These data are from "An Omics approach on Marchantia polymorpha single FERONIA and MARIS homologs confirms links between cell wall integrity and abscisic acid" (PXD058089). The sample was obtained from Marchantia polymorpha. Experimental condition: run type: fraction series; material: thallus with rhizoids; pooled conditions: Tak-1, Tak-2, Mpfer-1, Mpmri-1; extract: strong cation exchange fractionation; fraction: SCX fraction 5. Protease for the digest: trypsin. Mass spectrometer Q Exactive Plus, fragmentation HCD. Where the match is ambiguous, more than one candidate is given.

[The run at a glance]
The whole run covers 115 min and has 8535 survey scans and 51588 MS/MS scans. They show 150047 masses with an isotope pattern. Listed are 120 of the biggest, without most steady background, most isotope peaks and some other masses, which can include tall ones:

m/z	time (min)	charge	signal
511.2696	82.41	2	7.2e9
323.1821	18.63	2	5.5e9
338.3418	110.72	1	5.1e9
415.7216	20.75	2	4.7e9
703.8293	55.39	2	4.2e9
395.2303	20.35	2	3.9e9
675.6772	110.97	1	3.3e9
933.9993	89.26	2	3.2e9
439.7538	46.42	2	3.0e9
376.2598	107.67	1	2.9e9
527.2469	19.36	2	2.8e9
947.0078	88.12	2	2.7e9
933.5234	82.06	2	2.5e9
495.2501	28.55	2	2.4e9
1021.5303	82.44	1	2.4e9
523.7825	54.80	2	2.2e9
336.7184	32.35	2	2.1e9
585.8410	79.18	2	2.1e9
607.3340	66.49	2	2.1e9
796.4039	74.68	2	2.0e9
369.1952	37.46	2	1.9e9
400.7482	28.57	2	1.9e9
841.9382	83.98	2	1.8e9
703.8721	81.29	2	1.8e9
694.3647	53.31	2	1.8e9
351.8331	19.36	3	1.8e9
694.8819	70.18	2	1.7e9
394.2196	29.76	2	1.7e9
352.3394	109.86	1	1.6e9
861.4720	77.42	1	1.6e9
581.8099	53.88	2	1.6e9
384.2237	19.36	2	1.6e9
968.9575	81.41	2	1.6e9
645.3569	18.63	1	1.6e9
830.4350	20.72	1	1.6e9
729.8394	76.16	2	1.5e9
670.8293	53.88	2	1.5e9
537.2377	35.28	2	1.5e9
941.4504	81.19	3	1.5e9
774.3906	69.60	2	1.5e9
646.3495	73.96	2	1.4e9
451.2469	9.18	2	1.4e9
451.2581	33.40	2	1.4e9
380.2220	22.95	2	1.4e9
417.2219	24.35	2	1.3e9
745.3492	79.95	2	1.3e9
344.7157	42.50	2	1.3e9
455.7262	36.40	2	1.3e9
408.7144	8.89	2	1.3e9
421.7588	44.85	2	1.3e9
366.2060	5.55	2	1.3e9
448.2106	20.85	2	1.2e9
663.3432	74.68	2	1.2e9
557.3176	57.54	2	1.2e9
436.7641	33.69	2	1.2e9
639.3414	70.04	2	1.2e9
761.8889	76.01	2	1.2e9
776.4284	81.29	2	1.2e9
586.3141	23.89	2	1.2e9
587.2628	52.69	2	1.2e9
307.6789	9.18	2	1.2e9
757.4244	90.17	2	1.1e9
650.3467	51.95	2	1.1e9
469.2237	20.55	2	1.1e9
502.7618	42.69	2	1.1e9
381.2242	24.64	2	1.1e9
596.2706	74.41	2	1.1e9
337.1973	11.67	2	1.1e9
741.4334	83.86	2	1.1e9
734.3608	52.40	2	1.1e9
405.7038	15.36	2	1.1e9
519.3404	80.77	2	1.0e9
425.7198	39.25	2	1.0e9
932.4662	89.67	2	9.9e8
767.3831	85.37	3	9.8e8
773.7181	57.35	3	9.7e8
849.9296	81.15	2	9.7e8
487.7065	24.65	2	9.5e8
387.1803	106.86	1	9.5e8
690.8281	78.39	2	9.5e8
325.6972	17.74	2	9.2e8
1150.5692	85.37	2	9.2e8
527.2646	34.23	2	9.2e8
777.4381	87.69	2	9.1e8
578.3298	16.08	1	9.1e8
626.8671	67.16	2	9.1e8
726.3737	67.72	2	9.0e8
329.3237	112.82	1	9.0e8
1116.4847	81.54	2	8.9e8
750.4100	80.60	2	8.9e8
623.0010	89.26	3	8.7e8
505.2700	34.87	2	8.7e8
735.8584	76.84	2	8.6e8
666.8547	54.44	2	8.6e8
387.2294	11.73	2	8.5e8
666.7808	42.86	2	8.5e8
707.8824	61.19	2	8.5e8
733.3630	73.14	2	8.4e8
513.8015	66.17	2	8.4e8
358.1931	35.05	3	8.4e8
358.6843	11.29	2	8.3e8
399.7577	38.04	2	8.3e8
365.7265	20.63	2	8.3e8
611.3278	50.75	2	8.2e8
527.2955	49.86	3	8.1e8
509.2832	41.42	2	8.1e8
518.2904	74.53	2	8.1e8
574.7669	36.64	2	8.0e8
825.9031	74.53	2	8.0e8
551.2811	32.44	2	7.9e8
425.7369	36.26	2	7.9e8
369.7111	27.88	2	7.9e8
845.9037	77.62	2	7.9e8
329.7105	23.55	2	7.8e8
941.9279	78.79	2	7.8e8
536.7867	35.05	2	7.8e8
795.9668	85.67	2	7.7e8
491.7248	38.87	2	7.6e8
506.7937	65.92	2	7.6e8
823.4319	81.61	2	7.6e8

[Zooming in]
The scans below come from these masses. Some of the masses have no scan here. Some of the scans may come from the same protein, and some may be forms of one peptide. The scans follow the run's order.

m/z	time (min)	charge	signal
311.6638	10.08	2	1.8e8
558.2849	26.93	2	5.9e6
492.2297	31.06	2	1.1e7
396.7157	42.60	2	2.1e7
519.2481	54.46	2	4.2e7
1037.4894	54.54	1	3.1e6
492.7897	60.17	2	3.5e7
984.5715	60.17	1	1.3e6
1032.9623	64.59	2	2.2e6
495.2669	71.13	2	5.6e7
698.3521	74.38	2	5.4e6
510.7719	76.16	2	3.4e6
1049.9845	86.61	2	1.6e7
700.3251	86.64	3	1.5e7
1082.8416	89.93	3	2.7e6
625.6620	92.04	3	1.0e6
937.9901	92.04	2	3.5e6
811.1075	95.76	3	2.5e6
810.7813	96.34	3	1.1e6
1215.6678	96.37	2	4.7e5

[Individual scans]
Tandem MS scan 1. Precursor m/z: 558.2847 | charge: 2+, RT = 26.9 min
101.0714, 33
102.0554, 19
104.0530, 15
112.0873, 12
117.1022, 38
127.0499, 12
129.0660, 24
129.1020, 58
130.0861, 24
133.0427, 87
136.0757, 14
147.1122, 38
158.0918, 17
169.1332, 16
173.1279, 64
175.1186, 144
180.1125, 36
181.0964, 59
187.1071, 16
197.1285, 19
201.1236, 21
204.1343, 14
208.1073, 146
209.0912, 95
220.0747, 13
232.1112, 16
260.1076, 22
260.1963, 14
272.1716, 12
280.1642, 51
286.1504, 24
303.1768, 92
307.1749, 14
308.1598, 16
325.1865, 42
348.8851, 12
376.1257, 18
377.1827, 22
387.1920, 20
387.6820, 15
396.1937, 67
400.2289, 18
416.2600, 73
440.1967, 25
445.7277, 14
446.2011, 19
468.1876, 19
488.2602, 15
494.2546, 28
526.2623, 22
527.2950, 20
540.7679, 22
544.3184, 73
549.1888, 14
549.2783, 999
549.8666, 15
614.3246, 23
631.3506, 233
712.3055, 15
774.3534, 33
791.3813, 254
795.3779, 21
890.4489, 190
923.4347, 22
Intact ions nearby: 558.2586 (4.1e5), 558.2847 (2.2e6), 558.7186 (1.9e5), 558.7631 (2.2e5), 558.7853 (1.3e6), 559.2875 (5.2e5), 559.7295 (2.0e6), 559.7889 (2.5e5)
Peptide call: QPVC[Carbamidomethyl]SQLQR (0.99)
Source protein: Peptidase A1 domain-containing protein (Mp_4g19220, A0AAF6BBI3)
Peak assignments:
m/z 549.2783: precursor-H2O^2
m/z 791.3813: y6
m/z 631.3506: y5
m/z 890.4489: y7
m/z 208.1073: b2-H2O
m/z 175.1186: y1
m/z 209.0912: b2-NH3
m/z 303.1768: y2
m/z 133.0427: C(cam) immonium
m/z 544.3184: y4
m/z 416.2600: y3
m/z 396.1937: y6^2
m/z 325.1865: b3
m/z 774.3534: y6-NH3
m/z 101.0714: a1
m/z 494.2546: y8^2
m/z 286.1504: y2-NH3
m/z 614.3246: y5-NH3
m/z 260.1076: int(VC[Carbamidomethyl])
m/z 923.4347: b8-H2O
m/z 795.3779: b7-H2O
m/z 387.1920: y6-H2O^2
m/z 527.2950: y4-NH3
m/z 468.1876: b4-NH3
m/z 197.1285: int(PV)
m/z 376.1257: int(C[Carbamidomethyl]SQ)
m/z 158.0918: y1-NH3
m/z 169.1332: int(PV-CO)
m/z 308.1598: b3-NH3
m/z 232.1112: int(VC[Carbamidomethyl]-CO)
m/z 387.6820: y6-NH3^2
m/z 445.7277: y7^2
m/z 307.1749: b3-H2O
m/z 112.0873: R-NH3 immonium

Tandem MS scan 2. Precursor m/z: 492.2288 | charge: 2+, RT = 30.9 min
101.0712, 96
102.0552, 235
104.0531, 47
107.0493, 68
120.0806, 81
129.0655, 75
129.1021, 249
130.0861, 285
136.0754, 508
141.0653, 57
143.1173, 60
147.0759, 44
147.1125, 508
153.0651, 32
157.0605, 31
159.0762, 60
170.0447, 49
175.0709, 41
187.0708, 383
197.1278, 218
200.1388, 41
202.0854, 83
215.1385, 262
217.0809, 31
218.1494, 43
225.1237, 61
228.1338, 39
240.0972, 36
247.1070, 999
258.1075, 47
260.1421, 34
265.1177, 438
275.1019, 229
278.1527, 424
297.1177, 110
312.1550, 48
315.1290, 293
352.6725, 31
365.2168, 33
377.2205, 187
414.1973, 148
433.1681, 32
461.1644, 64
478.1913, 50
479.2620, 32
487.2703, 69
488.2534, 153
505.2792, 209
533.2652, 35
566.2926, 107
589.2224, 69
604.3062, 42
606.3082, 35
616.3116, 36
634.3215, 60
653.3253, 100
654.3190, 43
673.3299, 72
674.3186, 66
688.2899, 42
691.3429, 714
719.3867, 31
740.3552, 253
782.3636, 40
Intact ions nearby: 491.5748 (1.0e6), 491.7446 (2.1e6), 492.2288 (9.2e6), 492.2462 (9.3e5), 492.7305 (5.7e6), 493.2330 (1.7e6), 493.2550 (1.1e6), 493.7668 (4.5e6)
Peptide call: EYGEQVMK (0.99)
Source protein: phosphoglucomutase (alpha-D-glucose-1,6-bisphosphate-dependent) (Mp_4g11210, A0AAF6B8Q8)
Peak assignments:
m/z 691.3429: y6
m/z 136.0754: Y immonium
m/z 147.1125: y1
m/z 265.1177: a2
m/z 278.1527: y2
m/z 187.0708: int(GE)
m/z 315.1290: int(GEQ)
m/z 130.0861: y1-NH3
m/z 129.1021: y1-H2O
m/z 102.0552: a1
m/z 275.1019: b2-H2O
m/z 505.2792: y4
m/z 377.2205: y3
m/z 488.2534: y4-NH3
m/z 414.1973: int(GEQV)
m/z 297.1177: int(GEQ-H2O)
m/z 101.0712: Q immonium
m/z 673.3299: y6-H2O
m/z 589.2224: b5-H2O
m/z 487.2703: y4-H2O
m/z 674.3186: y6-NH3
m/z 461.1644: b4-H2O
m/z 159.0762: int(GE-CO)
m/z 634.3215: y5
m/z 478.1913: int(YGEQ)
m/z 104.0531: M immonium
m/z 258.1075: int(EQ)
m/z 688.2899: b6-H2O
m/z 200.1388: int(QV-CO)
m/z 228.1338: int(QV)
m/z 616.3116: y5-H2O
m/z 240.0972: int(EQ-H2O)
m/z 260.1421: y2-H2O

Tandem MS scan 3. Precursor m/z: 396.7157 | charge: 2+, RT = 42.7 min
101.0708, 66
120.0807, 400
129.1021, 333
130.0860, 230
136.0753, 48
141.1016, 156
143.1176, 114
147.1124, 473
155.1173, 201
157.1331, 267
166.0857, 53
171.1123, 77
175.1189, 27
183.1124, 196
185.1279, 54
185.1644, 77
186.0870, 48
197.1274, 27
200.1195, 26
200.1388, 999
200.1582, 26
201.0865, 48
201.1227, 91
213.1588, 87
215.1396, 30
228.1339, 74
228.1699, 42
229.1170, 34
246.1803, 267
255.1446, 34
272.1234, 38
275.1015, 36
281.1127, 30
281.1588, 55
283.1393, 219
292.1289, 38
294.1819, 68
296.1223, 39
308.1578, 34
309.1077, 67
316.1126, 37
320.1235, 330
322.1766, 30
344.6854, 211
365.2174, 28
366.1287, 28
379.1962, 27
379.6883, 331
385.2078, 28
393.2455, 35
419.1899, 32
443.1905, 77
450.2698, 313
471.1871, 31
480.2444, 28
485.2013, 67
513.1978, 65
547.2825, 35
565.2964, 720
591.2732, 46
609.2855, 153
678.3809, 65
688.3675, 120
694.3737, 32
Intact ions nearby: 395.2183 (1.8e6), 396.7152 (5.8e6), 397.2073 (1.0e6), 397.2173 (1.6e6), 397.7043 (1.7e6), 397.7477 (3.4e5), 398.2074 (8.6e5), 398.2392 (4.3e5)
Peptide call: NIDGFVK (0.99)
Source protein: phosphoglucomutase (alpha-D-glucose-1,6-bisphosphate-dependent) (Mp_4g11210, A0AAF6B8Q8)
Peak assignments:
m/z 200.1388: a2
m/z 565.2964: y5
m/z 147.1124: y1
m/z 120.0807: F immonium
m/z 129.1021: y1-H2O
m/z 320.1235: int(DGF)
m/z 450.2698: y4
m/z 246.1803: y2
m/z 130.0860: y1-NH3
m/z 201.1227: int(ID-CO)
m/z 228.1339: b2
m/z 678.3809: y6
m/z 228.1699: y2-H2O
m/z 393.2455: y3
m/z 547.2825: y5-H2O
m/z 229.1170: int(ID)
m/z 419.1899: int(DGFV)

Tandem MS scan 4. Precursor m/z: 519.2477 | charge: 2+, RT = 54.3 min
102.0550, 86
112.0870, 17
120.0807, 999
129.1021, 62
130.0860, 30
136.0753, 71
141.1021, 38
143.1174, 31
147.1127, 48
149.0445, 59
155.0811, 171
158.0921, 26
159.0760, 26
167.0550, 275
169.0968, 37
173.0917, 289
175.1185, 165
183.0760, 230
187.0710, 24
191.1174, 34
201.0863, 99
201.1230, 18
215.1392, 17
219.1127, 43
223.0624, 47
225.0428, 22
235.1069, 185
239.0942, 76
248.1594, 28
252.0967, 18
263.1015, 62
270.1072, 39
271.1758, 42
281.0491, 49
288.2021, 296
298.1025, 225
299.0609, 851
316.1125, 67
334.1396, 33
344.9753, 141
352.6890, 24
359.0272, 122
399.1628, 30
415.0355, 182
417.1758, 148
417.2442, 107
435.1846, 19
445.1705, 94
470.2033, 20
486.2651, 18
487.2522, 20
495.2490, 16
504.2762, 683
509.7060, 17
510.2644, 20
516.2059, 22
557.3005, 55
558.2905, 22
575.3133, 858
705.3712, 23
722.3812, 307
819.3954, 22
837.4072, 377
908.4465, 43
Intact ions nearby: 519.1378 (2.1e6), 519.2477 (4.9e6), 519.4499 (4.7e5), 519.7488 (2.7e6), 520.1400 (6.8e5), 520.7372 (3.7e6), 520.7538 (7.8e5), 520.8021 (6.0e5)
Peptide call: EADFASELR (0.99)
Source protein: phosphoglucomutase (alpha-D-glucose-1,6-bisphosphate-dependent) (Mp_4g11210, A0AAF6B8Q8)
Peak assignments:
m/z 120.0807: F immonium
m/z 575.3133: y5
m/z 504.2762: y4
m/z 837.4072: y7
m/z 722.3812: y6
m/z 288.2021: y2
m/z 173.0917: a2
m/z 183.0760: b2-H2O
m/z 298.1025: b3-H2O
m/z 235.1069: int(DF-CO)
m/z 175.1185: y1
m/z 417.2442: y3
m/z 201.0863: b2
m/z 445.1705: b4-H2O
m/z 102.0550: a1
m/z 316.1125: b3
m/z 263.1015: int(DF)
m/z 557.3005: y5-H2O
m/z 908.4465: y8
m/z 219.1127: int(FA)
m/z 271.1758: y2-NH3
m/z 191.1174: int(FA-CO)
m/z 334.1396: int(ADF)
m/z 159.0760: int(AS)
m/z 158.0921: y1-NH3
m/z 352.6890: y6-H2O^2
m/z 187.0710: int(AD)
m/z 558.2905: y5-NH3
m/z 819.3954: y7-H2O
m/z 516.2059: b5-H2O
m/z 487.2522: y4-NH3
m/z 435.1846: int(FASE)
m/z 486.2651: y4-H2O
m/z 112.0870: R-NH3 immonium

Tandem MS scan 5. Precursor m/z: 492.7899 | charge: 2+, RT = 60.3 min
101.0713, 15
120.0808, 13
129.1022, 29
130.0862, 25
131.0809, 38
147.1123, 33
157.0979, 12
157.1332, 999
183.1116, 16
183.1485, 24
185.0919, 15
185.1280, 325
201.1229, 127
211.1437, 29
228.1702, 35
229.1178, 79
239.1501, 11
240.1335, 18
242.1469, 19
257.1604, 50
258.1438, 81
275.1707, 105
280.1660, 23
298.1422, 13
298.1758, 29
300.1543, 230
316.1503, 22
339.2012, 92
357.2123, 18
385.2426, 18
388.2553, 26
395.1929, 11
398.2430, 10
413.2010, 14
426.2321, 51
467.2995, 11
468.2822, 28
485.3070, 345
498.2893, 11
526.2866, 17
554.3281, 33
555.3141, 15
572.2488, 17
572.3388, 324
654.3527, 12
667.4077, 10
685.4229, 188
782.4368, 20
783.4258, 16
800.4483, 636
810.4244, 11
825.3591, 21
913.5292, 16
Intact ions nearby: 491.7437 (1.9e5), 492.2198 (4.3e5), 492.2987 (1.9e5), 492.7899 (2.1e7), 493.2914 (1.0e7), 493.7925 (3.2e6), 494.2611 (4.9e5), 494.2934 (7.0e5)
Peptide call: ALDISPLQK (0.99)
Source protein: phosphoglucomutase (alpha-D-glucose-1,6-bisphosphate-dependent) (Mp_4g11210, A0AAF6B8Q8)
Peak assignments:
m/z 157.1332: a2
m/z 800.4483: y7
m/z 485.3070: y4
m/z 185.1280: b2
m/z 572.3388: y5
m/z 300.1543: b3
m/z 685.4229: y6
m/z 201.1229: int(IS)
m/z 275.1707: y2
m/z 339.2012: int(PLQ)
m/z 258.1438: y2-NH3
m/z 229.1178: int(LD)
m/z 426.2321: int(SPLQ)
m/z 257.1604: y2-H2O
m/z 554.3281: y5-H2O
m/z 147.1123: y1
m/z 298.1758: int(ISP)
m/z 129.1022: y1-H2O
m/z 211.1437: int(PL)
m/z 468.2822: y4-NH3
m/z 388.2553: y3
m/z 130.0862: y1-NH3
m/z 183.1485: int(PL-CO)
m/z 280.1660: int(ISP-H2O)
m/z 316.1503: int(DIS)
m/z 782.4368: y7-H2O
m/z 242.1469: int(LQ)
m/z 783.4258: y7-NH3
m/z 183.1116: int(IS-H2O)
m/z 913.5292: y8
m/z 555.3141: y5-NH3
m/z 185.0919: int(SP)
m/z 101.0713: Q immonium
m/z 413.2010: int(DISP)
m/z 157.0979: int(SP-CO)
m/z 467.2995: y4-H2O
m/z 667.4077: y6-H2O

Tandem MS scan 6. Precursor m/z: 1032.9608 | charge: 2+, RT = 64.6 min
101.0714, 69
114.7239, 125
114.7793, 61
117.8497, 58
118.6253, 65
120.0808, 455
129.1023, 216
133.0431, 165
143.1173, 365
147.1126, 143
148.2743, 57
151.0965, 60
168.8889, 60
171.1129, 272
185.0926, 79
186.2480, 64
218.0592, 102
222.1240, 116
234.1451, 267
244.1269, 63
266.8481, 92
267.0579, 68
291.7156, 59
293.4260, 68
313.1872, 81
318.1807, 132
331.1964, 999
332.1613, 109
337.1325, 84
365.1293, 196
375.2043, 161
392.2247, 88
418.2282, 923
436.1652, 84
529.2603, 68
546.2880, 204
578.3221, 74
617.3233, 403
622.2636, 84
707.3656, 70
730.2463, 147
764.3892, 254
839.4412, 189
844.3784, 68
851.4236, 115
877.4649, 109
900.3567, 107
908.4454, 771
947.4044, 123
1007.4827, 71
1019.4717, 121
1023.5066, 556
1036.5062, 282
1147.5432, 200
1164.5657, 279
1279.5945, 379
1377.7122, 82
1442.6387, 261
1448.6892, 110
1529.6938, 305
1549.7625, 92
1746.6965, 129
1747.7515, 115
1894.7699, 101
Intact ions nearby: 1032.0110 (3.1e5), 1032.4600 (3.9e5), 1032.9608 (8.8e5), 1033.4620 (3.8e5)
Peptide call: AVFGC[Carbamidomethyl]SYDQQGSFAQSPSK via the M+1 peak (0.99)
Source protein: Peptidase A1 domain-containing protein (Mp_4g19220, A0AAF6BBI3)
Peak assignments:
m/z 331.1964: y3
m/z 418.2282: y4
m/z 908.4454: y9
m/z 120.0808: F immonium
m/z 617.3233: y6
m/z 1279.5945: y12
m/z 143.1173: a2
m/z 1529.6938: y14
m/z 1036.5062: y10
m/z 1164.5657: y11
m/z 171.1129: b2
m/z 234.1451: y2
m/z 1442.6387: y13
m/z 764.3892: y7
m/z 129.1023: y1-H2O
m/z 546.2880: y5
m/z 1147.5432: y11-NH3
m/z 365.1293: int(FGC[Carbamidomethyl])
m/z 133.0431: C(cam) immonium
m/z 375.2043: b4
m/z 147.1126: y1
m/z 318.1807: b3
m/z 947.4044: y17^2
m/z 1019.4717: y10-NH3
m/z 851.4236: y8
m/z 900.3567: b8
m/z 218.0592: int(GC[Carbamidomethyl])
m/z 622.2636: b6
m/z 313.1872: y3-H2O
m/z 185.0926: int(SP)
m/z 101.0714: Q immonium
m/z 529.2603: y5-NH3

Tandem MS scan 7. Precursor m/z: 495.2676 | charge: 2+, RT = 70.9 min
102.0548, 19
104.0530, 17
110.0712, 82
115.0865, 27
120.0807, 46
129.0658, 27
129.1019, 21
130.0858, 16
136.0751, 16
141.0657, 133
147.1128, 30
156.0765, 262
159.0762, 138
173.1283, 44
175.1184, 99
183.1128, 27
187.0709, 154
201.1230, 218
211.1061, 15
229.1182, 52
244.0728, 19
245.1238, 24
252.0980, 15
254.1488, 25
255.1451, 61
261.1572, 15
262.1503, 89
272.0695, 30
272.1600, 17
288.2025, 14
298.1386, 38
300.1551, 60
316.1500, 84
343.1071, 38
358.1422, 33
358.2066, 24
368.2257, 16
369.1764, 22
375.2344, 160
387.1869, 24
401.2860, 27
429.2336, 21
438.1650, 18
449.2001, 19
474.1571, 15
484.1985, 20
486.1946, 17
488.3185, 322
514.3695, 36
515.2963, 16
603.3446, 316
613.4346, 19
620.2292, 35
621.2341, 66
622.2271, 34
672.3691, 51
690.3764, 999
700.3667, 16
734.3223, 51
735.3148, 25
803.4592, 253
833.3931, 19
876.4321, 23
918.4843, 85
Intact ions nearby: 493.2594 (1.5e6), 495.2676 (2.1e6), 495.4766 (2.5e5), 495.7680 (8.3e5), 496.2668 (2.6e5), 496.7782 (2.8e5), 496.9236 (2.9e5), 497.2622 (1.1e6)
Peptide call: ADISDILSR (0.99)
Source protein: phosphoglucomutase (alpha-D-glucose-1,6-bisphosphate-dependent) (Mp_4g11210, A0AAF6B8Q8)
Peak assignments:
m/z 690.3764: y6
m/z 488.3185: y4
m/z 603.3446: y5
m/z 803.4592: y7
m/z 201.1230: int(IS)
m/z 375.2344: y3
m/z 187.0709: b2
m/z 159.0762: a2
m/z 175.1184: y1
m/z 262.1503: y2
m/z 918.4843: y8
m/z 316.1500: int(DIS)
m/z 300.1551: b3
m/z 229.1182: int(DI)
m/z 672.3691: y6-H2O
m/z 173.1283: int(IS-CO)
m/z 298.1386: int(DIS-H2O)
m/z 183.1128: int(IS-H2O)
m/z 387.1869: b4
m/z 245.1238: y2-NH3
m/z 358.2066: y3-NH3
m/z 369.1764: b4-H2O
m/z 429.2336: int(ISDI)
m/z 484.1985: b5-H2O
m/z 272.1600: a3

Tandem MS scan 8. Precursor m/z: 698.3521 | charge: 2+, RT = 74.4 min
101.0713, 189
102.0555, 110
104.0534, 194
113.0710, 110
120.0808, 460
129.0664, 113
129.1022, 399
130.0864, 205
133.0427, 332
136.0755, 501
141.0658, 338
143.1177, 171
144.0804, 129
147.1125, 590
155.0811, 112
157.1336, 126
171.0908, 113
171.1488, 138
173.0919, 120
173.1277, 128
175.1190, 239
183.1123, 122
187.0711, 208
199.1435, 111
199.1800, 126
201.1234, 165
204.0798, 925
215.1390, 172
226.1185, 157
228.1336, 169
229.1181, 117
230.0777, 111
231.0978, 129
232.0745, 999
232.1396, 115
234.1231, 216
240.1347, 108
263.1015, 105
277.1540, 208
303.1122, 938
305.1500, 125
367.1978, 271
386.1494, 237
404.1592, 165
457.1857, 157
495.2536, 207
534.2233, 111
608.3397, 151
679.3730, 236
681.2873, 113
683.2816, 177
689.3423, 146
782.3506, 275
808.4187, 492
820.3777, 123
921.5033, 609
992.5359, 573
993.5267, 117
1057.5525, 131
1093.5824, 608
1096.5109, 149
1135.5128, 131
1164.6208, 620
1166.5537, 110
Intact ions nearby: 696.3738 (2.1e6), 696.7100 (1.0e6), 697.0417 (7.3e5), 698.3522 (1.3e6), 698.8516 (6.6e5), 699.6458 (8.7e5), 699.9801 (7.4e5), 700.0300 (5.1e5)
Peptide call: C[Carbamidomethyl]AATALEALQGYK (0.99)
Source protein: RRM domain-containing protein (AXG93_2490s1210, A0A176W6U7)
Peak assignments:
m/z 232.0745: b2
m/z 303.1122: b3
m/z 204.0798: a2
m/z 1164.6208: y11
m/z 921.5033: y8
m/z 1093.5824: y10
m/z 147.1125: y1
m/z 992.5359: y9
m/z 136.0755: Y immonium
m/z 808.4187: y7
m/z 129.1022: y1-H2O
m/z 133.0427: a1
m/z 367.1978: y3
m/z 386.1494: b4-H2O
m/z 679.3730: y6
m/z 495.2536: y4
m/z 130.0864: y1-NH3
m/z 101.0713: Q immonium
m/z 404.1592: b4
m/z 457.1857: b5-H2O
m/z 608.3397: y5
m/z 689.3423: precursor-H2O^2
m/z 173.0919: int(AT)
m/z 155.0811: int(AT-H2O)
m/z 102.0555: E immonium

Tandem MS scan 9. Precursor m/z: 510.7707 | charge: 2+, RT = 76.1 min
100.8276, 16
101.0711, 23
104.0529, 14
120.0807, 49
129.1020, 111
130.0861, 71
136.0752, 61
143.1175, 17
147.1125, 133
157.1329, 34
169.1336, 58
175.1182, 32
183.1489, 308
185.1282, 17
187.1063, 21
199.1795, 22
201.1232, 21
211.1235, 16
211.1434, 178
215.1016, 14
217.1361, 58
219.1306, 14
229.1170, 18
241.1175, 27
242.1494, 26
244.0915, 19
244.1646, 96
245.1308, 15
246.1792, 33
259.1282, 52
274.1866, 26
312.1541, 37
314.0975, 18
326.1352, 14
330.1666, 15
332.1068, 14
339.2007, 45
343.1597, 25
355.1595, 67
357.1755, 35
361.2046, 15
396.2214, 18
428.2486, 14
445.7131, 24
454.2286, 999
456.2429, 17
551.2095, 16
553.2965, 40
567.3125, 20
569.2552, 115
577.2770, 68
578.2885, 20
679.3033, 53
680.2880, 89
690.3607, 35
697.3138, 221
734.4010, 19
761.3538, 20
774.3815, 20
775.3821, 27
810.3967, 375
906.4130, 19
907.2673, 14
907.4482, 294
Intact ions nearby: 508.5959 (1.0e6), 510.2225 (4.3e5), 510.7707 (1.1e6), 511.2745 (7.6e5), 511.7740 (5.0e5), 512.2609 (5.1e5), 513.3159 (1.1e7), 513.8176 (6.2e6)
Peptide call: no confident match

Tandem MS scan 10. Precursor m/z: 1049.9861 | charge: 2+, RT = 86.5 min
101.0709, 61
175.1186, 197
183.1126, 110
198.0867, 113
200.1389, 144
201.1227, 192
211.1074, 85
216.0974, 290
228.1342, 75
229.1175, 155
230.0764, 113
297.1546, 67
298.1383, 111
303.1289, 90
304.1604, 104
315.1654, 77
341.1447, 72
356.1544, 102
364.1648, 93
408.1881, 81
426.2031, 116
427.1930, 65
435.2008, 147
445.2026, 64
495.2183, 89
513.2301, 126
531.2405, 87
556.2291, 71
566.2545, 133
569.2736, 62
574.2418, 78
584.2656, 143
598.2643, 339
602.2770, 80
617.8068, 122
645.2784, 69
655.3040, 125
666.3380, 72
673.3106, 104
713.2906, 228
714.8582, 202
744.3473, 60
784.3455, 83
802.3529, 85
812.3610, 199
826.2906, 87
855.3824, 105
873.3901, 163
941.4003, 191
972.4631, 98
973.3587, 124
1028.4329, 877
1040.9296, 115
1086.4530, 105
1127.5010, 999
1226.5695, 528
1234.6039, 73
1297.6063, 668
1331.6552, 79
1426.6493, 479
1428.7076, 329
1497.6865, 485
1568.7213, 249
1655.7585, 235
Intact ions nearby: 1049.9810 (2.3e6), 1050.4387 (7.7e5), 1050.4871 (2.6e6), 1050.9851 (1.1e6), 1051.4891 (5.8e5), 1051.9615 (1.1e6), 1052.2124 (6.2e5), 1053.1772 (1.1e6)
Peptide call: EVSQSAAEAVVSEVDYMER (0.99)
Source protein: phosphoglucomutase (alpha-D-glucose-1,6-bisphosphate-dependent) (Mp_4g11210, A0AAF6B8Q8)
Peak assignments:
m/z 1127.5010: y9
m/z 1028.4329: y8
m/z 1297.6063: y11
m/z 1226.5695: y10
m/z 1497.6865: y13
m/z 1426.6493: y12
m/z 598.2643: y4
m/z 216.0974: int(SQ)
m/z 1568.7213: y14
m/z 1655.7585: y15
m/z 713.2906: y5
m/z 812.3610: y6
m/z 175.1186: y1
m/z 201.1227: a2
m/z 941.4003: y7
m/z 873.3901: b9
m/z 229.1175: b2
m/z 435.2008: y3
m/z 584.2656: b6-H2O
m/z 513.2301: b5-H2O
m/z 655.3040: b7-H2O
m/z 198.0867: int(SQ-H2O)
m/z 298.1383: b3-H2O
m/z 855.3824: b9-H2O
m/z 304.1604: y2
m/z 673.3106: b7
m/z 972.4631: b10
m/z 303.1289: int(SQS)
m/z 531.2405: b5
m/z 802.3529: b8
m/z 211.1074: b2-H2O
m/z 784.3455: b8-H2O
m/z 602.2770: b6
m/z 315.1654: int(VSQ)
m/z 297.1546: int(VSQ-H2O)
m/z 101.0709: Q immonium

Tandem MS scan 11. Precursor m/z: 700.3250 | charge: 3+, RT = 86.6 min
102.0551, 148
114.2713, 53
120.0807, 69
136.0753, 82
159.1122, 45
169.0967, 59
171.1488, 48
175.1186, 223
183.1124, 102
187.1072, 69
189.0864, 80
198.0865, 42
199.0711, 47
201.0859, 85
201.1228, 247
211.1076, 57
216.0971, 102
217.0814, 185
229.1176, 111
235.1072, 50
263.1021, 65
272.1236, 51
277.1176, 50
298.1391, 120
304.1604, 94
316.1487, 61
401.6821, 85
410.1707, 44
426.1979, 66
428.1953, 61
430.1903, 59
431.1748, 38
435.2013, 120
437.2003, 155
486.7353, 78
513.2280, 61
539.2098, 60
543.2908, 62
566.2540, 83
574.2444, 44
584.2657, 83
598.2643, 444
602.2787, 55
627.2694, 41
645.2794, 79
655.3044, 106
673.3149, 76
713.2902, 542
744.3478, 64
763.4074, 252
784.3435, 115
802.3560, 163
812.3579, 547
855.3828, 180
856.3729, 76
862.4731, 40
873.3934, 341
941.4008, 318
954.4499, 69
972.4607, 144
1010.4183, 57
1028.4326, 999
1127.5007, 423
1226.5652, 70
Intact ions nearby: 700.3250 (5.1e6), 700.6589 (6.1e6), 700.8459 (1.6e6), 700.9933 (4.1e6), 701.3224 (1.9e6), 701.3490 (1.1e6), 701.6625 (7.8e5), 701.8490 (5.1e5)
Same neutral mass as scan 10, in a different charge state and at about the same time. Shared peaks include scan 10's y3, y4, y5, y6, y7, y8, y9 and y10.
Peptide call: EVSQSAAEAVVSEVDYMER (0.99)
Source protein: phosphoglucomutase (alpha-D-glucose-1,6-bisphosphate-dependent) (Mp_4g11210, A0AAF6B8Q8)
Peak assignments:
m/z 1028.4326: y8
m/z 812.3579: y6
m/z 713.2902: y5
m/z 598.2643: y4
m/z 1127.5007: y9
m/z 873.3934: b9
m/z 941.4008: y7
m/z 201.1228: a2
m/z 175.1186: y1
m/z 217.0814: int(SE)
m/z 855.3828: b9-H2O
m/z 802.3560: b8
m/z 102.0551: a1
m/z 972.4607: b10
m/z 435.2013: y3
m/z 298.1391: b3-H2O
m/z 784.3435: b8-H2O
m/z 229.1176: b2
m/z 655.3044: b7-H2O
m/z 216.0971: int(SQ)
m/z 304.1604: y2
m/z 201.0859: int(AE)
m/z 584.2657: b6-H2O
m/z 136.0753: Y immonium
m/z 189.0864: int(SE-CO)
m/z 856.3729: b9-NH3
m/z 673.3149: b7
m/z 1226.5652: y10
m/z 954.4499: b10-H2O
m/z 187.1072: int(VS)
m/z 426.1979: b4-H2O
m/z 513.2280: b5-H2O
m/z 316.1487: b3
m/z 169.0967: int(VS-H2O)
m/z 211.1076: b2-H2O
m/z 1010.4183: y8-H2O
m/z 602.2787: b6
m/z 272.1236: int(AAE)
m/z 199.0711: int(SE-H2O)
m/z 159.1122: int(VS-CO)
m/z 198.0865: int(SQ-H2O)
m/z 431.1748: int(SEVD)
Another precursor seems to contribute: DFFEVPYSQLR (2+), giving b2 263.1021, b3 410.1707, b4 539.2098, y6 763.4074, y7 862.4731

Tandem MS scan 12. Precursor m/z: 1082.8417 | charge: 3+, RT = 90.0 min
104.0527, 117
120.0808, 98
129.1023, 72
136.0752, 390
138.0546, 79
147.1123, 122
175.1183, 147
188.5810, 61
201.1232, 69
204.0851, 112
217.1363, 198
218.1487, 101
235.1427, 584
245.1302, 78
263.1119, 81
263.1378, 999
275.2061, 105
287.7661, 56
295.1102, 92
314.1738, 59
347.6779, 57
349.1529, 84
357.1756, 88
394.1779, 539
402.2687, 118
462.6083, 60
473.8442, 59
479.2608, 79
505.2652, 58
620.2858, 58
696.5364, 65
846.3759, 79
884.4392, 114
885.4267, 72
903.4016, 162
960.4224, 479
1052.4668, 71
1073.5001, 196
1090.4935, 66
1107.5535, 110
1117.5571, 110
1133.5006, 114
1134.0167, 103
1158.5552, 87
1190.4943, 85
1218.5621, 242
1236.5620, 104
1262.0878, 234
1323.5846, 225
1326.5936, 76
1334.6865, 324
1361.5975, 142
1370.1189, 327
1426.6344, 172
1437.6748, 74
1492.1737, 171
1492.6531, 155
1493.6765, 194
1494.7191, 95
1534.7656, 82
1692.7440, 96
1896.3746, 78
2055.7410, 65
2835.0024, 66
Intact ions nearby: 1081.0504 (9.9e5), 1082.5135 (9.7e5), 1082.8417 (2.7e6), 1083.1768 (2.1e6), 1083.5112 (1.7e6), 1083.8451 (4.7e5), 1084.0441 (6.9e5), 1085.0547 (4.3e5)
Peptide call: VYMISESGLSEELDQAGISYIGGPEDDDKK via the M+1 peak (0.99)
Source protein: phosphoglycolate phosphatase (Mp_1g26270, A0AAF6AUG3)
Peak assignments:
m/z 263.1378: b2
m/z 235.1427: a2
m/z 394.1779: b3
m/z 960.4224: y9
m/z 136.0752: Y immonium
m/z 1370.1189: y26^2
m/z 1218.5621: y23^2
m/z 1262.0878: y24^2
m/z 1323.5846: y12
m/z 1073.5001: y10
m/z 1493.6765: y14
m/z 1426.6344: y27^2
m/z 1492.1737: y28^2
m/z 903.4016: y8
m/z 1361.5975: y26-NH3^2
m/z 147.1123: y1
m/z 104.0527: M immonium
m/z 1133.5006: y21^2
m/z 275.2061: y2
m/z 1236.5620: y11
m/z 295.1102: int(YM)
m/z 357.1756: int(LDQ)
m/z 846.3759: y7
m/z 245.1302: b2-H2O
m/z 1326.5936: y25^2
m/z 129.1023: y1-H2O
m/z 201.1232: int(IS)
m/z 505.2652: y4
m/z 620.2858: y5

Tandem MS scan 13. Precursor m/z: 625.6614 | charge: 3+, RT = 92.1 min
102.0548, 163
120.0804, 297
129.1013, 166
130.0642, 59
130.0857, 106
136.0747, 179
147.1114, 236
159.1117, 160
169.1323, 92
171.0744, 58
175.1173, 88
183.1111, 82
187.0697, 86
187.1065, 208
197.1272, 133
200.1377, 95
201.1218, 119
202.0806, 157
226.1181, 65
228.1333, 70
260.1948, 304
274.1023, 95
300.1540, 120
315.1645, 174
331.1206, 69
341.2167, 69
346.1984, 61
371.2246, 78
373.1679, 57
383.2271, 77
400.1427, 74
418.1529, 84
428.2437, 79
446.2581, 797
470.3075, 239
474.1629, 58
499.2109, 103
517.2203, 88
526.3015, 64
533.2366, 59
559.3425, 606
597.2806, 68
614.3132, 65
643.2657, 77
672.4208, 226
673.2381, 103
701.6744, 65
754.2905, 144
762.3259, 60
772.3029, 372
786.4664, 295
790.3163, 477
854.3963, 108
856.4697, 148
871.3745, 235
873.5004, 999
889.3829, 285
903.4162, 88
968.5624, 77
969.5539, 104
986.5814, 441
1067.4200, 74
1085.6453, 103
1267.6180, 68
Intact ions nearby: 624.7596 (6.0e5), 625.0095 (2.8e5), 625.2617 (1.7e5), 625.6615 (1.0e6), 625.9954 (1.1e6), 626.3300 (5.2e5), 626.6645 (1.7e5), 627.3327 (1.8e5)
Peptide call: VSGEGSGSEVLSNLIGELK (0.99)
Source protein: phosphoglucomutase (alpha-D-glucose-1,6-bisphosphate-dependent) (Mp_4g11210, A0AAF6B8Q8)
Peak assignments:
m/z 873.5004: y8
m/z 446.2581: y4
m/z 559.3425: y5
m/z 790.3163: b9
m/z 986.5814: y9
m/z 772.3029: b9-H2O
m/z 260.1948: y2
m/z 786.4664: y7
m/z 889.3829: b10
m/z 147.1114: y1
m/z 871.3745: b10-H2O
m/z 672.4208: y6
m/z 187.1065: b2
m/z 315.1645: int(LSN)
m/z 129.1013: y1-H2O
m/z 102.0548: E immonium
m/z 159.1117: a2
m/z 202.0806: int(SN)
m/z 856.4697: y8-NH3
m/z 300.1540: int(IGE)
m/z 201.1218: int(LS)
m/z 130.0857: y1-NH3
m/z 969.5539: y9-NH3
m/z 1085.6453: y10
m/z 499.2109: b6-H2O
m/z 274.1023: int(SGE)
m/z 200.1377: int(NL-CO)
m/z 517.2203: b6
m/z 187.0697: int(GE)
m/z 183.1111: int(LS-H2O)
m/z 428.2437: y4-H2O
m/z 371.2246: y3-H2O
m/z 643.2657: b8-H2O
m/z 968.5624: y9-H2O
m/z 228.1333: int(NL)
m/z 331.1206: int(SGEG)
m/z 341.2167: int(NLI)
m/z 226.1181: b3-H2O
m/z 762.3259: a9
m/z 373.1679: b4

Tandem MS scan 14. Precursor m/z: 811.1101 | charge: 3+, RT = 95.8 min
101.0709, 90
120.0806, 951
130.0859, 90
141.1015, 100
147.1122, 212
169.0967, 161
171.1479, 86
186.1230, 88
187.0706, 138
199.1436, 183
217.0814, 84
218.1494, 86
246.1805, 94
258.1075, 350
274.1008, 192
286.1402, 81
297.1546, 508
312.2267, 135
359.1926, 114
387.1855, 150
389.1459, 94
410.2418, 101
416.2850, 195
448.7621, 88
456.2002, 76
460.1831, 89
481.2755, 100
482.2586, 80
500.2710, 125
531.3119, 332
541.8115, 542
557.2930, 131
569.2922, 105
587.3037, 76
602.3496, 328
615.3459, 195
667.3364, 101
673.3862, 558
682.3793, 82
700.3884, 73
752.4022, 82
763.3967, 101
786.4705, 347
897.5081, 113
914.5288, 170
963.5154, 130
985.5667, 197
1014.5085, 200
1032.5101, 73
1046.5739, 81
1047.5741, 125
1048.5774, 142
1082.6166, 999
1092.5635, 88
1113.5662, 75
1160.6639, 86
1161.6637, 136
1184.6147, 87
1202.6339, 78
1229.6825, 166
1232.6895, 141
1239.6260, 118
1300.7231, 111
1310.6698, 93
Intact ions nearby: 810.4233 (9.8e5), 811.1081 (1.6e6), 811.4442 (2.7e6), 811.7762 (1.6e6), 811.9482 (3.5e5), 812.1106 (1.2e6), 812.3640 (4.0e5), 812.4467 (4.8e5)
Peptide call: TDGLLSLSSASVAFPAQLAAN[Deamidated]GIVK (0.99)
Source protein: Peptidase A1 domain-containing protein (Mp_4g19220, A0AAF6BBI3)
Peak assignments:
m/z 1082.6166: y11
m/z 120.0806: F immonium
m/z 673.3862: y7
m/z 541.8115: y11^2
m/z 297.1546: int(PAQ)
m/z 258.1075: int(AAN[Deamidated])
m/z 786.4705: y8
m/z 531.3119: y5
m/z 602.3496: y6
m/z 147.1122: y1
m/z 1014.5085: b11-H2O
m/z 985.5667: y10
m/z 416.2850: y4
m/z 615.3459: y12^2
m/z 274.1008: b3
m/z 914.5288: y9
m/z 1229.6825: y12
m/z 169.0967: int(PA)
m/z 387.1855: b4
m/z 187.0706: int(AN[Deamidated])
m/z 500.2710: b5
m/z 359.1926: a4
m/z 897.5081: y9-NH3
m/z 1300.7231: y13
m/z 569.2922: b6-H2O
m/z 410.2418: int(PAQL)
m/z 141.1015: int(PA-CO)
m/z 481.2755: int(PAQLA)
m/z 246.1805: y2
m/z 101.0709: Q immonium
m/z 130.0859: y1-NH3
m/z 1184.6147: b13-H2O
m/z 217.0814: b2
m/z 682.3793: b7-H2O
m/z 286.1402: int(DGL)
m/z 482.2586: b5-H2O
m/z 1202.6339: b13
m/z 587.3037: b6
m/z 1113.5662: b12-H2O
m/z 1032.5101: b11
m/z 700.3884: b7

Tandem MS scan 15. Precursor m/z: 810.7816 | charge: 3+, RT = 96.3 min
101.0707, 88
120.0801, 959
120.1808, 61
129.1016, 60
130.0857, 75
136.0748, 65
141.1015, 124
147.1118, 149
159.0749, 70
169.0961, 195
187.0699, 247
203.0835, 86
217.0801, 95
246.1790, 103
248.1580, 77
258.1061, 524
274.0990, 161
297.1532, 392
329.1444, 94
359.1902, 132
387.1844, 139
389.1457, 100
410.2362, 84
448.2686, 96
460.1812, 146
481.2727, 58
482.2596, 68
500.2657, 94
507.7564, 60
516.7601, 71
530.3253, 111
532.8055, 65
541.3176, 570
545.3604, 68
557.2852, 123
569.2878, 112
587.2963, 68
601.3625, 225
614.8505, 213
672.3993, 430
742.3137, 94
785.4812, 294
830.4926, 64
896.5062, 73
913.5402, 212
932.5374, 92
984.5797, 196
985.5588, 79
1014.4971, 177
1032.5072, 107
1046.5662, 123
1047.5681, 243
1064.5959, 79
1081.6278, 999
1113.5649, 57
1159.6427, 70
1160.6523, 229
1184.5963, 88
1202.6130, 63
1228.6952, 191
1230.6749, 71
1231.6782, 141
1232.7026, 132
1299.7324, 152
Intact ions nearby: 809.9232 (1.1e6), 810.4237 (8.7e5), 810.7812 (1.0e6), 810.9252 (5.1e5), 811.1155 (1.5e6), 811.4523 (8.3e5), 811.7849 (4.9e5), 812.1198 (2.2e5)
Relative to scan 14, the neutral mass is about 0.99 Da lighter. The peaks in common include scan 14's b3, b4, b5, b6, b11, b13, y1 and y2. Shifted by that mass: scan 14's y5 to 530.3253, y6 to 601.3625, y7 to 672.3993, y8 to 785.4812, y9 to 913.5402.
Peptide call: TDGLLSLSSASVAFPAQLAANGIVK (0.99)
Source protein: Peptidase A1 domain-containing protein (Mp_4g19220, A0AAF6BBI3)
Peak assignments:
m/z 1081.6278: y11
m/z 120.0801: F immonium
m/z 541.3176: y11^2
m/z 672.3993: y7
m/z 297.1532: int(PAQ)
m/z 785.4812: y8
m/z 601.3625: y6
m/z 614.8505: y12^2
m/z 913.5402: y9
m/z 984.5797: y10
m/z 169.0961: int(PA)
m/z 1228.6952: y12
m/z 1014.4971: b11-H2O
m/z 274.0990: b3
m/z 1299.7324: y13
m/z 147.1118: y1
m/z 387.1844: b4
m/z 359.1902: a4
m/z 141.1015: int(PA-CO)
m/z 569.2878: b6-H2O
m/z 530.3253: y5
m/z 1032.5072: b11
m/z 246.1790: y2
m/z 217.0801: b2
m/z 500.2657: b5
m/z 1184.5963: b13-H2O
m/z 101.0707: Q immonium
m/z 410.2362: int(PAQL)
m/z 1064.5959: y11-NH3
m/z 130.0857: y1-NH3
m/z 896.5062: y9-NH3
m/z 159.0749: int(SA)
m/z 587.2963: b6
m/z 482.2596: b5-H2O
m/z 532.8055: y11-NH3^2
m/z 1202.6130: b13
m/z 129.1016: y1-H2O
m/z 481.2727: int(PAQLA)
m/z 1113.5649: b12-H2O
Another precursor seems to contribute: DAAMALDTAVDALITK (2+), giving b2 187.0699, y2 248.1580, b3 258.1061, b4 389.1457, b5 460.1812, y5 545.3604, y8 830.4926, y10 1046.5662, y11 1159.6427

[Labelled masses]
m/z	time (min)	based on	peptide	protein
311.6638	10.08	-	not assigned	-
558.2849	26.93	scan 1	QPVC[Carbamidomethyl]SQLQR	Peptidase A1 domain-containing protein (A0AAF6BBI3)
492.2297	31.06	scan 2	EYGEQVMK	phosphoglucomutase (alpha-D-glucose-1,6-bisphosphate-dependent) (A0AAF6B8Q8)
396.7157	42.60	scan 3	NIDGFVK	phosphoglucomutase (alpha-D-glucose-1,6-bisphosphate-dependent) (A0AAF6B8Q8)
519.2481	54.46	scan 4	EADFASELR	phosphoglucomutase (alpha-D-glucose-1,6-bisphosphate-dependent) (A0AAF6B8Q8)
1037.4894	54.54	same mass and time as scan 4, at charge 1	EADFASELR	phosphoglucomutase (alpha-D-glucose-1,6-bisphosphate-dependent) (A0AAF6B8Q8)
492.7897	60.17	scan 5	ALDISPLQK	phosphoglucomutase (alpha-D-glucose-1,6-bisphosphate-dependent) (A0AAF6B8Q8)
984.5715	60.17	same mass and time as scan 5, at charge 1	ALDISPLQK	phosphoglucomutase (alpha-D-glucose-1,6-bisphosphate-dependent) (A0AAF6B8Q8)
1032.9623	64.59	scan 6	AVFGC[Carbamidomethyl]SYDQQGSFAQSPSK via the M+1 peak	Peptidase A1 domain-containing protein (A0AAF6BBI3)
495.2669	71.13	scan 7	ADISDILSR	phosphoglucomutase (alpha-D-glucose-1,6-bisphosphate-dependent) (A0AAF6B8Q8)
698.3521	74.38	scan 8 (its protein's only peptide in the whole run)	C[Carbamidomethyl]AATALEALQGYK	RRM domain-containing protein (A0A176W6U7) (rests on one peptide)
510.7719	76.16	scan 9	not assigned	-
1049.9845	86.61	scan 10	EVSQSAAEAVVSEVDYMER	phosphoglucomutase (alpha-D-glucose-1,6-bisphosphate-dependent) (A0AAF6B8Q8)
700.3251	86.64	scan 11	EVSQSAAEAVVSEVDYMER	phosphoglucomutase (alpha-D-glucose-1,6-bisphosphate-dependent) (A0AAF6B8Q8)
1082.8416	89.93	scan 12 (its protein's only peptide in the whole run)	VYMISESGLSEELDQAGISYIGGPEDDDKK via the M+1 peak	phosphoglycolate phosphatase (A0AAF6AUG3) (rests on one peptide)
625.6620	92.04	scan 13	VSGEGSGSEVLSNLIGELK	phosphoglucomutase (alpha-D-glucose-1,6-bisphosphate-dependent) (A0AAF6B8Q8)
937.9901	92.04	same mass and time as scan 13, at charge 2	VSGEGSGSEVLSNLIGELK	phosphoglucomutase (alpha-D-glucose-1,6-bisphosphate-dependent) (A0AAF6B8Q8)
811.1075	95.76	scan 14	TDGLLSLSSASVAFPAQLAAN[Deamidated]GIVK	Peptidase A1 domain-containing protein (A0AAF6BBI3)
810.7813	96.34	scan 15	TDGLLSLSSASVAFPAQLAANGIVK	Peptidase A1 domain-containing protein (A0AAF6BBI3)
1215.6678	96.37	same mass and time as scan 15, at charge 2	TDGLLSLSSASVAFPAQLAANGIVK	Peptidase A1 domain-containing protein (A0AAF6BBI3)

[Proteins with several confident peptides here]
- Scans 1, 6, 14 and 15: 3 peptides of Peptidase A1 domain-containing protein (Mp_4g19220, A0AAF6BBI3). These scans cover residues 243-251 and 299-342 of its 566 residues.
- Scans 2, 3, 4, 5, 7, 10, 11 and 13: 7 peptides of phosphoglucomutase (alpha-D-glucose-1,6-bisphosphate-dependent) (Mp_4g11210, A0AAF6B8Q8). These scans cover residues 133-139, 226-234, 248-266, 480-507, 524-531 and 601-609 of its 615 residues.